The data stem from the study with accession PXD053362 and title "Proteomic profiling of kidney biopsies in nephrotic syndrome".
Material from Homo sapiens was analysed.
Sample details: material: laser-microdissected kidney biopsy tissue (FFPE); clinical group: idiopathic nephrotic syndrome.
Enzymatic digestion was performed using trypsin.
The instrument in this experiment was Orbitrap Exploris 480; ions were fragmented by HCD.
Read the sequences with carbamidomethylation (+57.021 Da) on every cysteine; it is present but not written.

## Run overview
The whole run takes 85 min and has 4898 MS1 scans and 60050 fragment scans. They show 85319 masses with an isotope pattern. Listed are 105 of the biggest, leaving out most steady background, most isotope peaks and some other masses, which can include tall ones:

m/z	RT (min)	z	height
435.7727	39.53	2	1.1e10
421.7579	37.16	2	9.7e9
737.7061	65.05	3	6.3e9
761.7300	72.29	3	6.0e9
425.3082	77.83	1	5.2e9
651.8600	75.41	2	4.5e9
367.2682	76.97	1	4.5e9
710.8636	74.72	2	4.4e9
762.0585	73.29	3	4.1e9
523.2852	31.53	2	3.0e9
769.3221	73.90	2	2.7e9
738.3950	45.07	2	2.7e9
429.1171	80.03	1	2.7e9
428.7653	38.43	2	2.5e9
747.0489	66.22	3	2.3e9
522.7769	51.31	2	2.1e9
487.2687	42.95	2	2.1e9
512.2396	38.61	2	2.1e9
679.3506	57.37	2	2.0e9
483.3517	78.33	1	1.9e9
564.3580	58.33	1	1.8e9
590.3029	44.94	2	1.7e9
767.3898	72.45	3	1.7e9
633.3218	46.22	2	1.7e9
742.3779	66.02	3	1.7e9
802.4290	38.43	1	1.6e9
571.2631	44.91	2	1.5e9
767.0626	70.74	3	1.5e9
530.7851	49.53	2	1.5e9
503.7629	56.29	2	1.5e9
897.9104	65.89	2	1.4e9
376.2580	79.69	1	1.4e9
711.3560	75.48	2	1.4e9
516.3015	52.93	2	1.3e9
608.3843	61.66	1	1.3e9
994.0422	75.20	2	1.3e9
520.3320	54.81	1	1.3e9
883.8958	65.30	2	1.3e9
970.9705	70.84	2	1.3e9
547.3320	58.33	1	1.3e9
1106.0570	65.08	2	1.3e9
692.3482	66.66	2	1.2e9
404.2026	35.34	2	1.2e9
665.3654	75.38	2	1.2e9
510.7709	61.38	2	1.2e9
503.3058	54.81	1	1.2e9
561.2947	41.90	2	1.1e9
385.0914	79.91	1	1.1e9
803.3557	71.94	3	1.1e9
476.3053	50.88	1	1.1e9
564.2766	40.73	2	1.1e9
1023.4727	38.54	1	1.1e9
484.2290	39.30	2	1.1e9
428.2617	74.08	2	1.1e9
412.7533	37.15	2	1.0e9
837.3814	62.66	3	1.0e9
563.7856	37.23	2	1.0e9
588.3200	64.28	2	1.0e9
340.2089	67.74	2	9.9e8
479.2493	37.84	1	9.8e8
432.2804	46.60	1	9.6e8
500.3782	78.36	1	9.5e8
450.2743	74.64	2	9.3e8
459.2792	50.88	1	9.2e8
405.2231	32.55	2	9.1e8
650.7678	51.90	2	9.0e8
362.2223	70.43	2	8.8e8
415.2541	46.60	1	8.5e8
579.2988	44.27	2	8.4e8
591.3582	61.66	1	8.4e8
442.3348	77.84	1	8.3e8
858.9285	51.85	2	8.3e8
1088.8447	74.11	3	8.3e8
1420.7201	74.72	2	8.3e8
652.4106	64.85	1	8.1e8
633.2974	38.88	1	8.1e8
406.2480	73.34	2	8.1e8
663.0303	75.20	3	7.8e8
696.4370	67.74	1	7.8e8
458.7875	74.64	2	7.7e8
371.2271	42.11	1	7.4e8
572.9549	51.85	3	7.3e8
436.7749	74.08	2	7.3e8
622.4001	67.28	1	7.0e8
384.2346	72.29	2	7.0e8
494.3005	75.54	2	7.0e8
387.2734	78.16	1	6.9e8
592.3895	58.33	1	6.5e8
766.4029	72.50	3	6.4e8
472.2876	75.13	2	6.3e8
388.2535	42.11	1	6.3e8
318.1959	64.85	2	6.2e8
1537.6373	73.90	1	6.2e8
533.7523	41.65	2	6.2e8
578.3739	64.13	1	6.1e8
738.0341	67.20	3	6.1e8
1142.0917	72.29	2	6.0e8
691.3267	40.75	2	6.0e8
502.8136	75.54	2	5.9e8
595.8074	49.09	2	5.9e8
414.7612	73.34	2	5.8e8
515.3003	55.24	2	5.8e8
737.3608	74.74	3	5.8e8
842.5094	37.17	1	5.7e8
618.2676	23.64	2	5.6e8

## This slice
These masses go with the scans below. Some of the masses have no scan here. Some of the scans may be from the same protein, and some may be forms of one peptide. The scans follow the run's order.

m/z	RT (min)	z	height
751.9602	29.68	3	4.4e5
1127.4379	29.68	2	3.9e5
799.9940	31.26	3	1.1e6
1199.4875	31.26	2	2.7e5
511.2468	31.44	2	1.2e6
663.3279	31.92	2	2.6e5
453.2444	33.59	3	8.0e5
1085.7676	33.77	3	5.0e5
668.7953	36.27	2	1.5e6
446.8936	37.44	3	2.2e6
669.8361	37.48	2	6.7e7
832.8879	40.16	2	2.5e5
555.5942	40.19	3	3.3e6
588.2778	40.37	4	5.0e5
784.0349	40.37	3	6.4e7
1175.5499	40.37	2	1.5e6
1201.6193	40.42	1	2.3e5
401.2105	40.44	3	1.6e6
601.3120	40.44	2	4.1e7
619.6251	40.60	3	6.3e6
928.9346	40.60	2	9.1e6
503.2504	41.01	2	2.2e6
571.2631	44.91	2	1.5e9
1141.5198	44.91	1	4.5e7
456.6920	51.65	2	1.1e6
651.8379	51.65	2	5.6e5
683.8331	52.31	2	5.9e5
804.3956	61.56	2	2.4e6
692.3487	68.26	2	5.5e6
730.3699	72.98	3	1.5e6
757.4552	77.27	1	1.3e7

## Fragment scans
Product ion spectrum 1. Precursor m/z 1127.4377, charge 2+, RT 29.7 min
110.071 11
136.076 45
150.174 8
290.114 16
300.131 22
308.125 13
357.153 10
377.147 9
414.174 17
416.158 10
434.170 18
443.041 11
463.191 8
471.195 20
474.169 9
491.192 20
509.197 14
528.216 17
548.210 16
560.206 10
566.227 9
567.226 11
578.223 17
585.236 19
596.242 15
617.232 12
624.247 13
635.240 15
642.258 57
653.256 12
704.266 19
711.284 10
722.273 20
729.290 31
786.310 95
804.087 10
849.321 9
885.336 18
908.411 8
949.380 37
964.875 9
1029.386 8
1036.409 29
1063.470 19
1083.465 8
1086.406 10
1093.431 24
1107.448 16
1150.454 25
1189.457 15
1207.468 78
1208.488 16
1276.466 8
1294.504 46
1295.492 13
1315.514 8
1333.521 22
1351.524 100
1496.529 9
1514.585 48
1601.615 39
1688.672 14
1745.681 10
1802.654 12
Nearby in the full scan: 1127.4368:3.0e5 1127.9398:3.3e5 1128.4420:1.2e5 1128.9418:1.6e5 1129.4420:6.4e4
Explained peaks:
300.131 y3
357.153 y4
414.174 y5
471.195 y6
528.216 y7
585.236 y8
642.258 y9
729.290 y10
786.310 y11
949.380 y12
1036.409 y13
1093.431 y14
1150.454 y15
1207.468 y16
1294.504 y17
1351.524 y18
1514.585 y19
1601.615 y20
1688.672 y21
1745.681 y22
308.125 b3
509.197 b6
566.227 b7
653.256 b8
567.226 y8-H2O
624.247 y9-H2O
711.284 y10-H2O
1189.457 y16-H2O
1333.521 y18-H2O
964.875 y25-H2O^2+
290.114 b3-H2O
434.170 b5-H2O
491.192 b6-H2O
548.210 b7-H2O
635.240 b8-H2O
722.273 b9-H2O
885.336 b10-H2O
1029.386 b12-H2O
1086.406 b13-H2O
110.071 H immonium
136.076 Y immonium
Candidate: GSYGSGGSSYGSGGGSYGSGGGGGGHGS (99%)
Protein: Keratin, type II cytoskeletal 1 (KRT1, P04264) (or a close relative), a common contaminant

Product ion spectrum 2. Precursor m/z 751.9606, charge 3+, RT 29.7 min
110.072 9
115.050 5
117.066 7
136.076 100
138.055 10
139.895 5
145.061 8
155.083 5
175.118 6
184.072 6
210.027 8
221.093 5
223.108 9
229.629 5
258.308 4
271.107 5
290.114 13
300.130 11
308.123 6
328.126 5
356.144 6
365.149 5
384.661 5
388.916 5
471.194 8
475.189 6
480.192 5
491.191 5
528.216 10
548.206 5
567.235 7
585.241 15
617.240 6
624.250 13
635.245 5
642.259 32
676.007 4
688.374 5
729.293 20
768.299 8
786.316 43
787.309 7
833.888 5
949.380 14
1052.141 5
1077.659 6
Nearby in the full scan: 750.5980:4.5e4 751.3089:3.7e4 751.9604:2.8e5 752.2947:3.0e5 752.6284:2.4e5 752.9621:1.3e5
Same neutral mass as scan 1, in a different charge state and at about the same time. Shared peaks include that scan's y3, y6, y7, y8, y9, y10, y11 and y12.
Explained peaks:
300.130 y3
471.194 y6
528.216 y7
585.241 y8
642.259 y9
729.293 y10
786.316 y11
949.380 y12
475.189 y12^2+
145.061 b2
308.123 b3
365.149 b4
567.235 y8-H2O
624.250 y9-H2O
356.144 y10-H2O^2+
768.299 y11-H2O
384.661 y11-H2O^2+
290.114 b3-H2O
491.191 b6-H2O
548.206 b7-H2O
635.245 b8-H2O
117.066 a2
115.050 internal GG
221.093 internal YG
110.072 H immonium
136.076 Y immonium
Candidate: GSYGSGGSSYGSGGGSYGSGGGGGGHGS (90%)
Protein: Keratin, type II cytoskeletal 1 (KRT1, P04264) (or a close relative), a common contaminant

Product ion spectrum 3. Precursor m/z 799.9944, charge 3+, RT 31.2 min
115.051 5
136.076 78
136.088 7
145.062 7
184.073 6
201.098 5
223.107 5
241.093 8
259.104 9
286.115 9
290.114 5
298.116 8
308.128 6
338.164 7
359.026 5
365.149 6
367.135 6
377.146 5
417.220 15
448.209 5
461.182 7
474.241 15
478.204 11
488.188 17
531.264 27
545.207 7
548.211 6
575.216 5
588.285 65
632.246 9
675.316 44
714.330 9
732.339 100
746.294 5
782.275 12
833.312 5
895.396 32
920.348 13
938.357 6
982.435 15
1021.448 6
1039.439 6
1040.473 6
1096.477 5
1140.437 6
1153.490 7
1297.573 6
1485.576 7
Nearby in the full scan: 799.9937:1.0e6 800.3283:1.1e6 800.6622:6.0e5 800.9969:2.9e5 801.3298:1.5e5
Explained peaks:
417.220 y5
474.241 y6
531.264 y7
588.285 y8
675.316 y9
338.164 y9^2+
732.339 y10
895.396 y11
448.209 y11^2+
982.435 y12
1039.439 y13
1096.477 y14
1153.490 y15
1297.573 y17
115.051 b2
286.115 b5
938.357 b13
714.330 y10-H2O
1021.448 y13-H2O
488.188 b7-H2O
545.207 b8-H2O
632.246 b9-H2O
746.294 b11-H2O
833.312 b12-H2O
920.348 b13-H2O
1140.437 b15-H2O
1485.576 b20-H2O
145.062 internal GS
259.104 internal GSGG
365.149 internal GYGS
136.076 Y immonium
Candidate: GGGGGGYGSGGSSYGSGGGSYGSGGGGGGGR[Methyl] (85%) / another sequence or form (15%)
Protein: Keratin, type II cytoskeletal 1 (KRT1, P04264) (or a close relative), a common contaminant

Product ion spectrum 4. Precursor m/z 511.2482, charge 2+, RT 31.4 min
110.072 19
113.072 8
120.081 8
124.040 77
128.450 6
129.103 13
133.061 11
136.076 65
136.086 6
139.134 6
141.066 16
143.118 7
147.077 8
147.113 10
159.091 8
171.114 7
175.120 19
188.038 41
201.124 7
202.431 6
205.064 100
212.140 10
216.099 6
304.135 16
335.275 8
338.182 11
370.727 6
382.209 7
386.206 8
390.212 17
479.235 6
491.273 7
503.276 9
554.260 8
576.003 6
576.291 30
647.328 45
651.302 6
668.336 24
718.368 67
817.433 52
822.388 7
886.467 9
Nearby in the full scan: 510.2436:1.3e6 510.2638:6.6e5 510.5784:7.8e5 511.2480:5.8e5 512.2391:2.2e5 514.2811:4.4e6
Explained peaks:
175.120 y1
390.212 y3
576.291 y4
647.328 y5
718.368 y6
817.433 y7
205.064 b2
304.135 b3
141.066 b2-CH4SO
382.209 b5-CH4SO
143.118 internal VA-CO
171.114 internal VA
216.099 internal SQ
159.091 W immonium
Candidate: GM[Oxidation]VAAWSQR (99%)
Protein: Ribosyldihydronicotinamide dehydrogenase [quinone] (NQO2, P16083)

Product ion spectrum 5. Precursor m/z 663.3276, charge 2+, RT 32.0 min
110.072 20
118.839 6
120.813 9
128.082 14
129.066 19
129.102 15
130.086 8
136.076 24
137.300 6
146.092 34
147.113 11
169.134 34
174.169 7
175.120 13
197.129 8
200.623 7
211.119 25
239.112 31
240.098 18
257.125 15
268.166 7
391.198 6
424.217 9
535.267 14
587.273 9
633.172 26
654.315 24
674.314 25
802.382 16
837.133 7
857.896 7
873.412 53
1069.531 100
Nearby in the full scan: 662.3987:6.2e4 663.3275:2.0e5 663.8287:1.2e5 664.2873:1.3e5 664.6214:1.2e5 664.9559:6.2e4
Explained peaks:
147.113 y1
424.217 y4
587.273 y5
674.314 y6
802.382 y7
873.412 y8
1069.531 y10
535.267 y10^2+
257.125 b2
129.102 y1-H2O
130.086 y1-NH3
239.112 b2-H2O
240.098 b2-NH3
654.315 precursor-H2O^2+
169.134 internal PV-CO
197.129 internal PV
268.166 internal PVA
136.076 Y immonium
Candidate: QQPVAQSYGGYK (99%)
Protein: LIM and SH3 domain protein 1 (LASP1, Q14847)

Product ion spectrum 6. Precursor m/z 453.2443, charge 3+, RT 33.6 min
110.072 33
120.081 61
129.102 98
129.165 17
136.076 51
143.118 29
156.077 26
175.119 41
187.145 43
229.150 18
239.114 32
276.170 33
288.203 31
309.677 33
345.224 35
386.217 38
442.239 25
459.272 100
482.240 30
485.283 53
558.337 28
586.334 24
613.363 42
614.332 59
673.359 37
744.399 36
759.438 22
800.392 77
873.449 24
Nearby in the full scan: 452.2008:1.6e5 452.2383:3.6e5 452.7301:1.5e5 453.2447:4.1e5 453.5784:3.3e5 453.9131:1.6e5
Explained peaks:
175.119 y1
288.203 y2
345.224 y3
459.272 y4
558.337 y5
673.359 y6
744.399 y7
873.449 y8
386.217 b3
485.283 b4
614.332 b5
800.392 b7
442.239 y4-NH3
586.334 a5
Candidate: RQTVEADVNGLR (99%)
Protein: Keratin, type I cytoskeletal 16 (KRT16, P08779) (or a close relative), a common contaminant

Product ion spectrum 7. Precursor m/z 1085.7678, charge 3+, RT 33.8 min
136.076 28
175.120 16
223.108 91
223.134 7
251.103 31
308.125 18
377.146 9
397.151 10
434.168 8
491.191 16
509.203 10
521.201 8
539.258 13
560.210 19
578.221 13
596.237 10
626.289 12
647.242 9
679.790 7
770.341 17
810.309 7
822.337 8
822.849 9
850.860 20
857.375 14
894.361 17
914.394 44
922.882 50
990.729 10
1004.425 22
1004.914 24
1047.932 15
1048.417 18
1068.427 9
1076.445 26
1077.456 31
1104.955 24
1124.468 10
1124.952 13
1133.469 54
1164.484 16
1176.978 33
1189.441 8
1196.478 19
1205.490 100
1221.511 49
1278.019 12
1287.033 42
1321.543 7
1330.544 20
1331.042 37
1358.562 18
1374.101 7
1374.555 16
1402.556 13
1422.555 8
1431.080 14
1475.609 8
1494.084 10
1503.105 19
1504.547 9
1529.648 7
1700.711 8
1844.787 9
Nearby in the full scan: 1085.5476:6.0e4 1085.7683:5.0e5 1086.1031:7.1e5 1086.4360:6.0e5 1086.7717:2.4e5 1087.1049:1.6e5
Explained peaks:
175.120 y1
539.258 y5
626.289 y6
770.341 y8
857.375 y9
914.394 y10
1077.456 y11
1164.484 y12
1221.511 y13
1358.562 y14
679.790 y14^2+
1529.648 y17
822.337 y19^2+
1700.711 y20
850.860 y20^2+
894.361 y21^2+
1844.787 y22
922.882 y22^2+
1004.425 y23^2+
1047.932 y24^2+
1076.445 y25^2+
1104.955 y26^2+
1133.469 y27^2+
1176.978 y28^2+
1205.490 y29^2+
1287.033 y30^2+
1330.544 y31^2+
1431.080 y34^2+
1503.105 y36^2+
251.103 b2
308.125 b3
509.203 b6
596.237 b7
1402.556 b34^2+
1124.468 y27-H2O^2+
1124.952 y27-NH3^2+
1196.478 y29-H2O^2+
1278.019 y30-H2O^2+
1321.543 y31-H2O^2+
1422.555 y34-NH3^2+
1494.084 y36-H2O^2+
377.146 b4-H2O
434.168 b5-H2O
491.191 b6-H2O
578.221 b7-H2O
223.108 a2
136.076 Y immonium
1331.042 y31^2+ isotope
Candidate: SYGSGGSSYGSGGGSYGSGGGGGGHGSYGSGSSSGGYR (99%)
Protein: Keratin, type II cytoskeletal 1 (KRT1, P04264) (or a close relative), a common contaminant

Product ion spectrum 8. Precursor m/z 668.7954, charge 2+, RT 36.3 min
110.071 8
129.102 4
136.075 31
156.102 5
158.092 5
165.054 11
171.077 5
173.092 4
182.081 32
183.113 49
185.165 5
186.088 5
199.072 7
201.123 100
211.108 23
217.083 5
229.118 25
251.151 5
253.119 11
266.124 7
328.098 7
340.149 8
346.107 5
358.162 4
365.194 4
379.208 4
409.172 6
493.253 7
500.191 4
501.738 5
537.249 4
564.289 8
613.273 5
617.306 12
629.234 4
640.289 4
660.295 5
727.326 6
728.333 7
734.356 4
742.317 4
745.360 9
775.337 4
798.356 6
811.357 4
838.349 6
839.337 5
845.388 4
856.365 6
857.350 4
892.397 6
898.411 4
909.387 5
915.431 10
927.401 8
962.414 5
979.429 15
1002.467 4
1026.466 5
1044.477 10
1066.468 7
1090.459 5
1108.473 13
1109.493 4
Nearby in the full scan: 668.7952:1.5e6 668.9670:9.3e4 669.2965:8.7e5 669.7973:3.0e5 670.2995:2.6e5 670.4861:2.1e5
Explained peaks:
182.081 y1
253.119 y2
617.306 y5
745.360 y7
892.397 y8
979.429 y9
1108.473 y10
229.118 b2
358.162 b3
857.350 b8
728.333 y7-NH3
915.431 y9-CH4SO
962.414 y9-NH3
1044.477 y10-CH4SO
1090.459 y10-H2O
211.108 b2-H2O
340.149 b3-H2O
839.337 b8-H2O
1066.468 b10-H2O
201.123 a2
158.092 internal NA-CO
186.088 internal NA
199.072 internal ES-H2O
217.083 internal ES
251.151 internal HL
266.124 internal GAH
365.194 internal HLN
379.208 internal GAHL
110.071 H immonium
136.075 Y immonium
Candidate: EVESM[Oxidation]GAHLNAY (99%)
Protein: Cytochrome b-c1 complex subunit 1, mitochondrial (UQCRC1, P31930)

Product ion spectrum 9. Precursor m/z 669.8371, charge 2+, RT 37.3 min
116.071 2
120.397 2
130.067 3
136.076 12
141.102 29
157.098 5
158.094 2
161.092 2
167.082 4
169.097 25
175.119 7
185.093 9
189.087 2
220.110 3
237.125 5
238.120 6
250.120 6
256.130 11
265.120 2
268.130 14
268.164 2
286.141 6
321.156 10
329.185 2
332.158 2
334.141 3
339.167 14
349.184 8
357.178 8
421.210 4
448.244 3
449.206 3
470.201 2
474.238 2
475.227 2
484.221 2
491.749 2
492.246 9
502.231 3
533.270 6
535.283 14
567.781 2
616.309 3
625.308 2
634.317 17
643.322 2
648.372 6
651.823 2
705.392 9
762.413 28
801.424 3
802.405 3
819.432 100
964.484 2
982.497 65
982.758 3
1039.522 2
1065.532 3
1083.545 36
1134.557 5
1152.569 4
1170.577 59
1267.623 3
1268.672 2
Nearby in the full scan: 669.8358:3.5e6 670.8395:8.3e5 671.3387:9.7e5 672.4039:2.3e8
Explained peaks:
175.119 y1
349.184 y3
535.283 y5
648.372 y6
705.392 y7
762.413 y8
819.432 y9
982.497 y10
491.749 y10^2+
1083.545 y11
1170.577 y12
1267.623 y13
634.317 y13^2+
169.097 b2
256.130 b3
357.178 b4
158.094 y1-NH3
332.158 y3-NH3
801.424 y9-H2O
802.405 y9-NH3
964.484 y10-H2O
1065.532 y11-H2O
533.270 y11-H2O^2+
1152.569 y12-H2O
625.308 y13-H2O^2+
238.120 b3-H2O
339.167 b4-H2O
502.231 b5-H2O
141.102 a2
329.185 a4
157.098 internal PS-CO
161.092 internal ST-CO
167.082 internal PS-H2O
185.093 internal PS
189.087 internal ST
237.125 internal TY-CO
265.120 internal TY
268.130 internal PST-H2O
286.141 internal PST
449.206 internal PSTY
136.076 Y immonium
Candidate: APSTYGGGLSVSSR (99%)
Protein: Keratin, type I cytoskeletal 16 (KRT16, P08779) (or a close relative), a common contaminant

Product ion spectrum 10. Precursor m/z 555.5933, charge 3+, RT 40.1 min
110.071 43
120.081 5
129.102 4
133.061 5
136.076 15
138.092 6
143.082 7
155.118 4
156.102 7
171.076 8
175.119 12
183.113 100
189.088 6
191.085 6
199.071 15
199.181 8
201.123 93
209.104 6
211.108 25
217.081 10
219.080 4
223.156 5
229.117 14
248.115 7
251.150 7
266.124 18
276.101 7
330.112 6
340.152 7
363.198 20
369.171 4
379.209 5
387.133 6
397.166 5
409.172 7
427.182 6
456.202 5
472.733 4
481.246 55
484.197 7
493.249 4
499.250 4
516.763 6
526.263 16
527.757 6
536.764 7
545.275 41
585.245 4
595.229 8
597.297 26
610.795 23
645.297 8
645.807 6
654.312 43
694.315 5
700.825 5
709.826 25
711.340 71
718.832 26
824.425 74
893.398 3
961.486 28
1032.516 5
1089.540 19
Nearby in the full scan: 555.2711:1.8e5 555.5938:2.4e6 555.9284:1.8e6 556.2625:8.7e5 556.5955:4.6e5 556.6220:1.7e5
Explained peaks:
175.119 y1
363.198 y3
526.263 y4
597.297 y5
711.340 y6
824.425 y7
961.486 y8
481.246 y8^2+
1032.516 y9
516.763 y9^2+
1089.540 y10
545.275 y10^2+
610.795 y11^2+
654.312 y12^2+
718.832 y13^2+
229.117 b2
694.315 y6-NH3
472.733 y8-NH3^2+
536.764 y10-NH3^2+
709.826 y13-H2O^2+
211.108 b2-H2O
340.152 b3-H2O
427.182 b4-H2O
201.123 a2
171.076 internal ST-H2O
189.088 internal ST
191.085 internal SM-CO
199.071 internal ES-H2O
209.104 internal AH
217.081 internal ES
219.080 internal SM
223.156 internal HL-CO
251.150 internal HL
266.124 internal GAH
276.101 internal SMG
379.209 internal GAHL
397.166 internal MGAH
110.071 H immonium
136.076 Y immonium
Candidate: EVESMGAHLNAYSTR (99%)
Protein: Cytochrome b-c1 complex subunit 1, mitochondrial (UQCRC1, P31930)

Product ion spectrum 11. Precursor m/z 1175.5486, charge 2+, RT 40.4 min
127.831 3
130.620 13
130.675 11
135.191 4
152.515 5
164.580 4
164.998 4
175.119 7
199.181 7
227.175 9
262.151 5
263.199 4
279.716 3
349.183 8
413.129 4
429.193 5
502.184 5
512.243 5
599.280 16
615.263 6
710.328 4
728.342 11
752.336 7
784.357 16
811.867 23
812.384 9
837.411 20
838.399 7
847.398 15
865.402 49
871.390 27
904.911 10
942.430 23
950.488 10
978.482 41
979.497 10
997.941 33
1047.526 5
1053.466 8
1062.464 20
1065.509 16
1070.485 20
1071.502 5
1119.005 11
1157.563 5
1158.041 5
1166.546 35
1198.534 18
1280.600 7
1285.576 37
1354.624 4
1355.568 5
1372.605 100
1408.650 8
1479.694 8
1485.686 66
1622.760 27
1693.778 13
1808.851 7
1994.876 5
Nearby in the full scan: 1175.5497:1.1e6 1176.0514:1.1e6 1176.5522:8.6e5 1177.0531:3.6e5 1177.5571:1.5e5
Explained peaks:
175.119 y1
262.151 y2
349.183 y3
512.243 y4
599.280 y5
784.357 y7
871.390 y8
942.430 y9
1070.485 y10
1198.534 y11
1285.576 y12
1372.605 y13
1485.686 y14
1622.760 y15
811.867 y15^2+
1693.778 y16
847.398 y16^2+
904.911 y17^2+
1994.876 y19
997.941 y19^2+
1062.464 y20^2+
1119.005 y21^2+
227.175 b2
728.342 b7
865.402 b8
978.482 b9
1065.509 b10
1280.600 b12
1408.650 b13
1479.694 b14
812.384 b16^2+
1053.466 y10-NH3
1355.568 y13-NH3
838.399 y16-H2O^2+
710.328 b7-H2O
1047.526 b10-H2O
199.181 a2
837.411 a8
950.488 a9
1166.546 precursor-H2O^2+
Candidate: LLEGEDAHLSSQQASGQSYSSR (99%)
Protein: Keratin, type I cytoskeletal 16 (KRT16, P08779) (or a close relative), a common contaminant

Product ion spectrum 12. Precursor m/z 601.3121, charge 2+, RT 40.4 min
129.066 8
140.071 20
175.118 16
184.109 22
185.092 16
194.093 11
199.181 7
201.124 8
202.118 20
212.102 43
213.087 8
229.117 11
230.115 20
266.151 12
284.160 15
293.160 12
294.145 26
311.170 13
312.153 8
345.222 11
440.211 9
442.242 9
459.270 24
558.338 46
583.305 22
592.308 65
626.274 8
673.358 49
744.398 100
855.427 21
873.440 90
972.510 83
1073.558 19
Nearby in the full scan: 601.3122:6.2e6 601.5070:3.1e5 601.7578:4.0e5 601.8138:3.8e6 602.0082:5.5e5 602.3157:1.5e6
Against scan 6, this peptide measures about 156.10 Da lighter. Recurring here: scan 6's y1, y3, y4, y5, y6, y7 and y8. Shifted by that mass: that scan's b3 to 230.115 (b2 here).
Explained peaks:
175.118 y1
345.222 y3
459.270 y4
558.338 y5
673.358 y6
744.398 y7
873.440 y8
972.510 y9
1073.558 y10
230.115 b2
442.242 y4-NH3
855.427 y8-H2O
212.102 b2-H2O
213.087 b2-NH3
311.170 b3-H2O
312.153 b3-NH3
440.211 b4-H2O
626.274 b6-H2O
202.118 a2
592.308 precursor-H2O^2+
201.124 internal TV
229.117 internal VE
Candidate: QTVEADVNGLR (99%)
Protein: Keratin, type I cytoskeletal 16 (KRT16, P08779) (or a close relative), a common contaminant

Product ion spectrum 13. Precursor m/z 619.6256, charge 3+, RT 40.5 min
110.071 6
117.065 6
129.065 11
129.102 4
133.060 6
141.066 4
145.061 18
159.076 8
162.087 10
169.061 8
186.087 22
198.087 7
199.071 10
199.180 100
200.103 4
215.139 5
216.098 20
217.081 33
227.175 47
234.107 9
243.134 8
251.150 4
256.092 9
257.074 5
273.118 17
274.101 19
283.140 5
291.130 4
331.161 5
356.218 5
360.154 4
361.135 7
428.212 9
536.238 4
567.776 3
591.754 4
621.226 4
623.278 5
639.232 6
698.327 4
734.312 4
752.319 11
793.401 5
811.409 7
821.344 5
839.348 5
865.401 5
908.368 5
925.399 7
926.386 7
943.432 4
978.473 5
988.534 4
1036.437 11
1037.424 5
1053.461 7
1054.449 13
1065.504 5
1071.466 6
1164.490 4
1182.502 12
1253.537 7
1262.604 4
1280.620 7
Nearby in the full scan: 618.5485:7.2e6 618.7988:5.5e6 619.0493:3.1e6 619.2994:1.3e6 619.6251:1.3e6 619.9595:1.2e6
Relative to scan 11, the neutral mass is about 493.23 Da lighter. Shared peaks include scan 11's b2, b8, b9, b10 and b12. Moved by the same mass: scan 11's y7 to 291.130 (y3 here).
Explained peaks:
234.107 y2
291.130 y3
227.175 b2
356.218 b3
865.401 b8
978.473 b9
1065.504 b10
1280.620 b12
216.098 y2-H2O
217.081 y2-NH3
273.118 y3-H2O
274.101 y3-NH3
360.154 y4-H2O
361.135 y4-NH3
567.776 b11-H2O^2+
1262.604 b12-H2O
199.180 a2
117.065 internal SG-CO
141.066 internal AS-H2O
145.061 internal SG
159.076 internal AS
186.087 internal GQ
200.103 internal QA
215.139 internal LE-CO
243.134 internal LE
251.150 internal HL
110.071 H immonium
Candidate: LLEGEDAHLSSQQASGQS (90%)
Protein: Keratin, type I cytoskeletal 16 (KRT16, P08779) (or a close relative), a common contaminant

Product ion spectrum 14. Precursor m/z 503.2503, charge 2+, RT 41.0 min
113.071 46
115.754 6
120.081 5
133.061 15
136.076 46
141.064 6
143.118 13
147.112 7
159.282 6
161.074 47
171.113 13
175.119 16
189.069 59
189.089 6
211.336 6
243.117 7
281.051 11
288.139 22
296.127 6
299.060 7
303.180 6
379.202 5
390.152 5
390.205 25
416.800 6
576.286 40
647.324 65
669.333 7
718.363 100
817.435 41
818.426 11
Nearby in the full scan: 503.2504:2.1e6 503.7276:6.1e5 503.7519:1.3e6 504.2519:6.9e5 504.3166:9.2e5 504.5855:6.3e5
Compared with scan 4, this peptide measures about 16.00 Da lighter. Recurring here: that scan's y1, y3, y4, y5, y6 and y7. Shifted by that mass: scan 4's b2 to 189.069, b3 to 288.139.
Explained peaks:
175.119 y1
303.180 y2
390.205 y3
576.286 y4
647.324 y5
718.363 y6
817.435 y7
189.069 b2
288.139 b3
161.074 a2
143.118 internal VA-CO
171.113 internal VA
Candidate: GMVAAWSQR (99%)
Protein: Ribosyldihydronicotinamide dehydrogenase [quinone] (NQO2, P16083)

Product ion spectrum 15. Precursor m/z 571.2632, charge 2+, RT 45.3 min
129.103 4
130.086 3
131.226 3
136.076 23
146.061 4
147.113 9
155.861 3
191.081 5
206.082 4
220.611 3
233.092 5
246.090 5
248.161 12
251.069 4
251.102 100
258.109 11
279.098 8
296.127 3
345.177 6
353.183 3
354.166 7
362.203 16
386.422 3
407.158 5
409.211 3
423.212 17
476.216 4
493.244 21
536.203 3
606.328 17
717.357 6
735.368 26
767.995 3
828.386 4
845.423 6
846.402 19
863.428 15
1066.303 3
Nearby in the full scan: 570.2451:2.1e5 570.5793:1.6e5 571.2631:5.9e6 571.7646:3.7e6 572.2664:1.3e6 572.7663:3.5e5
Explained peaks:
147.113 y1
248.161 y2
362.203 y3
493.244 y4
606.328 y5
735.368 y6
863.428 y7
279.098 b2
407.158 b3
536.203 b4
129.103 y1-H2O
130.086 y1-NH3
345.177 y3-NH3
476.216 y4-NH3
717.357 y6-H2O
845.423 y7-H2O
846.402 y7-NH3
423.212 y7-H2O^2+
251.102 a2
246.090 internal MN
258.109 internal QE
136.076 Y immonium
Candidate: DYQELMNTK (99%)
Protein: Keratin, type II cytoskeletal 1 (KRT1, P04264) (or a close relative), a common contaminant

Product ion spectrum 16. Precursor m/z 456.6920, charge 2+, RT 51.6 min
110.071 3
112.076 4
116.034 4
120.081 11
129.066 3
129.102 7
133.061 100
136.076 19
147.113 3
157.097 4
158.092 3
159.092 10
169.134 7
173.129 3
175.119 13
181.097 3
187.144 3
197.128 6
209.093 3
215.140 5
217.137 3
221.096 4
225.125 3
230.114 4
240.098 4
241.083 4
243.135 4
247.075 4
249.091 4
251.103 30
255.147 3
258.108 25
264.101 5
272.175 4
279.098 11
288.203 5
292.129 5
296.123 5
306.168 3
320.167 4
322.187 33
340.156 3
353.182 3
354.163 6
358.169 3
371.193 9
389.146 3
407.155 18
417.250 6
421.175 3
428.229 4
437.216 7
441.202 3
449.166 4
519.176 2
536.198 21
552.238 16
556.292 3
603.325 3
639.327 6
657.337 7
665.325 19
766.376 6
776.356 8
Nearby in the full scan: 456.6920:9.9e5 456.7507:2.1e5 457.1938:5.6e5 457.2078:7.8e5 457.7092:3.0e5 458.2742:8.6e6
Relative to scan 15, this peptide measures about 229.14 Da lighter. The peaks in common include scan 15's b2, b3 and b4. Moved by the same mass: scan 15's y3 to 133.061 (y1 here), y4 to 264.101 (y2 here).
Explained peaks:
133.061 y1
264.101 y2
279.098 b2
407.155 b3
536.198 b4
116.034 y1-NH3
247.075 y2-NH3
389.146 b3-H2O
519.176 b4-NH3
251.103 a2
353.182 internal QEL-H2O
371.193 internal QEL
136.076 Y immonium
Candidate: DYQELMN (95%)
Protein: Keratin, type II cytoskeletal 1 (KRT1, P04264) (or a close relative), a common contaminant

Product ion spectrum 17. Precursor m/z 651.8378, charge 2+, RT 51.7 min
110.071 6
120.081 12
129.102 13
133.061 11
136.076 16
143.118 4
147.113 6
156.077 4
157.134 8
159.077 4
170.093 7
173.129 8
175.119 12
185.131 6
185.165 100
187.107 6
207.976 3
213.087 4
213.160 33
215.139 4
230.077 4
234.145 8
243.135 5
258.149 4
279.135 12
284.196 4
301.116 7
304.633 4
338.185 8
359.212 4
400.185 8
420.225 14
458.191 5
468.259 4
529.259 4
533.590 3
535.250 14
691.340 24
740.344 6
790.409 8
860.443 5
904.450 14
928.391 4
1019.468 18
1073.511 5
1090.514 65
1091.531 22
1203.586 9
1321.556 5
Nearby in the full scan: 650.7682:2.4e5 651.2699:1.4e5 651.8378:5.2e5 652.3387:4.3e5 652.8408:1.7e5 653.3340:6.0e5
Explained peaks:
147.113 y1
234.145 y2
420.225 y3
535.250 y4
691.340 y5
790.409 y6
904.450 y7
1019.468 y8
1090.514 y9
1203.586 y10
213.160 b2
284.196 b3
129.102 y1-H2O
185.165 a2
230.077 internal DN
301.116 internal ADN
400.185 internal ADNV
Candidate: VIADNVK[Formyl]DWSK (90%)
Protein: Triosephosphate isomerase (TPI1, P60174)

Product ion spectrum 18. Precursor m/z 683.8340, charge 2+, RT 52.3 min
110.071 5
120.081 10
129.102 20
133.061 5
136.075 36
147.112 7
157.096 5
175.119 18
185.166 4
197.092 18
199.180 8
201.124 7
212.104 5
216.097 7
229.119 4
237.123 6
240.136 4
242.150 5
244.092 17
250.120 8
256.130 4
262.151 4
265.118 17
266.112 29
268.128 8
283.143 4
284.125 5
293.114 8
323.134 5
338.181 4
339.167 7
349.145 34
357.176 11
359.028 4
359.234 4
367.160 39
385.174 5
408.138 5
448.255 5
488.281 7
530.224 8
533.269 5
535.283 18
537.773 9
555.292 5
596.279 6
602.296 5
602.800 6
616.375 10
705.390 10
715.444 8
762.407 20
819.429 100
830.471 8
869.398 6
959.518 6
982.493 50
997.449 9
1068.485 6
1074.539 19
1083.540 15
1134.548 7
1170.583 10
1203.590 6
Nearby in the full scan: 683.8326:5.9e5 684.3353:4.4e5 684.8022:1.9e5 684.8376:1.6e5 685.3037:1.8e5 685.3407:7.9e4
Compared with scan 9, the neutral mass is about 27.99 Da heavier. The peaks in common include that scan's y1, y5, y7, y8, y9, y10, y11 and y12. Moved by the same mass: that scan's b2 to 197.092, b3 to 284.125, b4 to 385.174.
Explained peaks:
175.119 y1
262.151 y2
448.255 y4
535.283 y5
705.390 y7
762.407 y8
819.429 y9
982.493 y10
1083.540 y11
1170.583 y12
197.092 b2
284.125 b3
385.174 b4
533.269 y11-H2O^2+
266.112 b3-H2O
367.160 b4-H2O
530.224 b5-H2O
256.130 a3
357.176 a4
201.124 internal LS
237.123 internal TY-CO
265.118 internal TY
136.075 Y immonium
Candidate: [Formyl]-APSTYGGGLSVSSR (90%)
Protein: Keratin, type I cytoskeletal 16 (KRT16, P08779) (or a close relative), a common contaminant

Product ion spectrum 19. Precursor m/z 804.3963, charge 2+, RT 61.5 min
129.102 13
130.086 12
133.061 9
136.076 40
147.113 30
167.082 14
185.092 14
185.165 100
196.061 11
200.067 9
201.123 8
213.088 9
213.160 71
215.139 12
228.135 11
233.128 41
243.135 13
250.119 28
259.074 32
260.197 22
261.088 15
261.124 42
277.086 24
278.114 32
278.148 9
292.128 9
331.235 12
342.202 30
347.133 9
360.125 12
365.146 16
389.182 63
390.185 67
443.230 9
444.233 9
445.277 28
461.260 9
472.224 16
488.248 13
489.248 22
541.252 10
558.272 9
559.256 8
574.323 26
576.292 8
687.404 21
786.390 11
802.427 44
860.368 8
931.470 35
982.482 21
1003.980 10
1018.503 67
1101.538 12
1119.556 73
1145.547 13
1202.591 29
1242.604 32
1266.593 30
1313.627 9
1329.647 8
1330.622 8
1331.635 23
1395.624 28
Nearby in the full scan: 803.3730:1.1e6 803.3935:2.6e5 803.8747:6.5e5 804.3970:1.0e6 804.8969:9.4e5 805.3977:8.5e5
Explained peaks:
147.113 y1
260.197 y2
331.235 y3
445.277 y4
574.323 y5
687.404 y6
802.427 y7
931.470 y8
1018.503 y9
1119.556 y10
1266.593 y11
1395.624 y12
213.160 b2
342.202 b3
129.102 y1-H2O
130.086 y1-NH3
1101.538 y10-H2O
1202.591 y11-CH4SO
1331.635 y12-CH4SO
185.165 a2
215.139 internal LE-CO
243.135 internal LE
259.074 internal EM[Oxidation]-H2O
277.086 internal EM[Oxidation]
Candidate: VLEM[Oxidation]TSEDLENALK (99%)
Protein: UDP-glucuronosyltransferase 1A9 (UGT1A9, O60656) (or a close relative)

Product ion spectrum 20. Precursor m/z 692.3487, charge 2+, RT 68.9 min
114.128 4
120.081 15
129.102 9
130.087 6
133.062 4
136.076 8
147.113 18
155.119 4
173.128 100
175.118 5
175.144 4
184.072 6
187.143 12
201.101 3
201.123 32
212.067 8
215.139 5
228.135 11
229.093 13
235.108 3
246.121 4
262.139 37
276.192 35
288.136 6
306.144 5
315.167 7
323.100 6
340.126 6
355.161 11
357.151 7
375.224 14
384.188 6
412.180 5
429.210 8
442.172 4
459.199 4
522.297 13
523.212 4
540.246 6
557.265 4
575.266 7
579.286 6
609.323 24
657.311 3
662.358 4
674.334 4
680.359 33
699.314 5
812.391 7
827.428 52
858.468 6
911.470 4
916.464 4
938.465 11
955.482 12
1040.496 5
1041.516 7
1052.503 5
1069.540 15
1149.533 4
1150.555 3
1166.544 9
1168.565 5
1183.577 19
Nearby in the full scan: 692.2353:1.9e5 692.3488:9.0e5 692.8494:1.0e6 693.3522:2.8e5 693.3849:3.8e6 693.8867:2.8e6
Explained peaks:
147.113 y1
262.139 y2
375.224 y3
522.297 y4
609.323 y5
680.359 y6
827.428 y7
955.482 y8
1069.540 y9
1183.577 y10
201.123 b2
315.167 b3
429.210 b4
557.265 b5
129.102 y1-H2O
130.087 y1-NH3
662.358 y6-H2O
938.465 y8-NH3
1052.503 y9-NH3
1166.544 y10-NH3
412.180 b4-NH3
540.246 b5-NH3
173.128 a2
228.135 internal LN
229.093 internal NN
235.108 internal SF
288.136 internal FAS-H2O
306.144 internal FAS
357.151 internal NNQ
120.081 F immonium
Candidate: SLNNQFASFIDK (99%)
Protein: Keratin, type II cytoskeletal 1 (KRT1, P04264) (or a close relative), a common contaminant

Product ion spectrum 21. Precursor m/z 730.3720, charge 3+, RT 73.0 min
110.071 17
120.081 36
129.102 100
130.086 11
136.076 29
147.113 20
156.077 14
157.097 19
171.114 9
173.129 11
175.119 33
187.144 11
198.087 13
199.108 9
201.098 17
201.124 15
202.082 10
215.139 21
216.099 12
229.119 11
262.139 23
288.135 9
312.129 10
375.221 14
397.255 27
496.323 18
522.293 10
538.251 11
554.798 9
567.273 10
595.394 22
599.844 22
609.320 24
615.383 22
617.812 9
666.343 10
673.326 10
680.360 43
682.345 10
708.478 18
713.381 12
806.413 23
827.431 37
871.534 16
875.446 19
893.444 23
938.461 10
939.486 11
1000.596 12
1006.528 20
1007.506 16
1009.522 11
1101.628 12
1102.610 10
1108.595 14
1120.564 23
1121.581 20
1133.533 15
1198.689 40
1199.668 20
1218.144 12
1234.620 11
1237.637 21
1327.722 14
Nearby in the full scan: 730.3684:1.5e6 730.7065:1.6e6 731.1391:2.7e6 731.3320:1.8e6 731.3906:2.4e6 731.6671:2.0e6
Against scan 20, this peptide measures about 805.41 Da heavier. Shared peaks include scan 20's y1, y2, y3, y4, y5, y6 and y7. Shifted by that mass: that scan's b2 to 1006.528 (b8 here), b3 to 1120.564 (b9 here), b4 to 1234.620 (b10 here).
Explained peaks:
147.113 y1
262.139 y2
375.221 y3
522.293 y4
609.320 y5
680.360 y6
827.431 y7
806.413 b6
893.444 b7
1006.528 b8
1120.564 b9
1234.620 b10
617.812 b10^2+
129.102 y1-H2O
130.086 y1-NH3
938.461 y8-NH3
875.446 b7-H2O
673.326 b11-NH3^2+
120.081 F immonium
Candidate: EREQIKSLNNQFASFIDK + a sodium ion in place of a proton (+21.982 Da) (site open) (90%)
Protein: Keratin, type II cytoskeletal 1 (KRT1, P04264) (or a close relative), a common contaminant

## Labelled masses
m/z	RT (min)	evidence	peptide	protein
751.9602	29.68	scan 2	GSYGSGGSSYGSGGGSYGSGGGGGGHGS	KRT1 (or a close relative), a contaminant
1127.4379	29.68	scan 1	GSYGSGGSSYGSGGGSYGSGGGGGGHGS	KRT1 (or a close relative), a contaminant
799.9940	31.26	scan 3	GGGGGGYGSGGSSYGSGGGSYGSGGGGGGGR[Methyl]	KRT1 (or a close relative), a contaminant
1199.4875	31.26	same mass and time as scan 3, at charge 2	GGGGGGYGSGGSSYGSGGGSYGSGGGGGGGR[Methyl]	KRT1 (or a close relative), a contaminant
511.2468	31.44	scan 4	GM[Oxidation]VAAWSQR	NQO2
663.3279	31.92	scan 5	QQPVAQSYGGYK	LASP1
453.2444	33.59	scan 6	RQTVEADVNGLR	KRT16 (or a close relative), a contaminant
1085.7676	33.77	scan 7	SYGSGGSSYGSGGGSYGSGGGGGGHGSYGSGSSSGGYR	KRT1 (or a close relative), a contaminant
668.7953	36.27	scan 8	EVESM[Oxidation]GAHLNAY	UQCRC1
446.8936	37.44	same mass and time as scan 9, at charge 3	APSTYGGGLSVSSR	KRT16 (or a close relative), a contaminant
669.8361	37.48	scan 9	APSTYGGGLSVSSR	KRT16 (or a close relative), a contaminant
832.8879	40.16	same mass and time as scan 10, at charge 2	EVESMGAHLNAYSTR	UQCRC1
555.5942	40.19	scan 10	EVESMGAHLNAYSTR	UQCRC1
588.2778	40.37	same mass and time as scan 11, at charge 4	LLEGEDAHLSSQQASGQSYSSR	KRT16 (or a close relative), a contaminant
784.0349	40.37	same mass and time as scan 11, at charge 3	LLEGEDAHLSSQQASGQSYSSR	KRT16 (or a close relative), a contaminant
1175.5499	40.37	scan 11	LLEGEDAHLSSQQASGQSYSSR	KRT16 (or a close relative), a contaminant
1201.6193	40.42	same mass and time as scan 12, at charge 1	QTVEADVNGLR	KRT16 (or a close relative), a contaminant
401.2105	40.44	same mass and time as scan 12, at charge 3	QTVEADVNGLR	KRT16 (or a close relative), a contaminant
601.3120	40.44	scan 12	QTVEADVNGLR	KRT16 (or a close relative), a contaminant
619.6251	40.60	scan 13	LLEGEDAHLSSQQASGQS	KRT16 (or a close relative), a contaminant
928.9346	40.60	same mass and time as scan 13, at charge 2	LLEGEDAHLSSQQASGQS	KRT16 (or a close relative), a contaminant
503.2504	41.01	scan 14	GMVAAWSQR	NQO2
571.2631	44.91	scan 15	DYQELMNTK	KRT1 (or a close relative), a contaminant
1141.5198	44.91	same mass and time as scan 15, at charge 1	DYQELMNTK	KRT1 (or a close relative), a contaminant
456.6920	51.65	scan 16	DYQELMN	KRT1 (or a close relative), a contaminant
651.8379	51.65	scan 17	VIADNVK[Formyl]DWSK	TPI1
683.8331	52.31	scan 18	[Formyl]-APSTYGGGLSVSSR	KRT16 (or a close relative), a contaminant
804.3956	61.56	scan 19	VLEM[Oxidation]TSEDLENALK	UGT1A9 (or a close relative)
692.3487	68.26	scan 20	SLNNQFASFIDK	KRT1 (or a close relative), a contaminant
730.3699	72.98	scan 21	EREQIKSLNNQFASFIDK with a sodium ion in place of a proton (+21.982 Da) (unlocalised)	KRT1 (or a close relative), a contaminant
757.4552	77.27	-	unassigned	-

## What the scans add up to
- Scans 1, 2, 3, 7, 15, 16, 20 and 21: 7 peptides of Keratin, type II cytoskeletal 1 (KRT1, P04264), a common contaminant. These scans cover residues 180-197, 464-472 and 519-588 of its 644 residues. 1 of the peptides could also come from a close relative.
- Scans 6, 9, 11, 12, 13 and 18: 5 peptides of Keratin, type I cytoskeletal 16 (KRT16, P08779), a common contaminant. These scans cover residues 42-55, 213-224 and 420-441 of its 473 residues.
- Scans 8 and 10: 2 peptides of Cytochrome b-c1 complex subunit 1, mitochondrial (UQCRC1, P31930). These scans cover residues 112-126 of its 480 residues.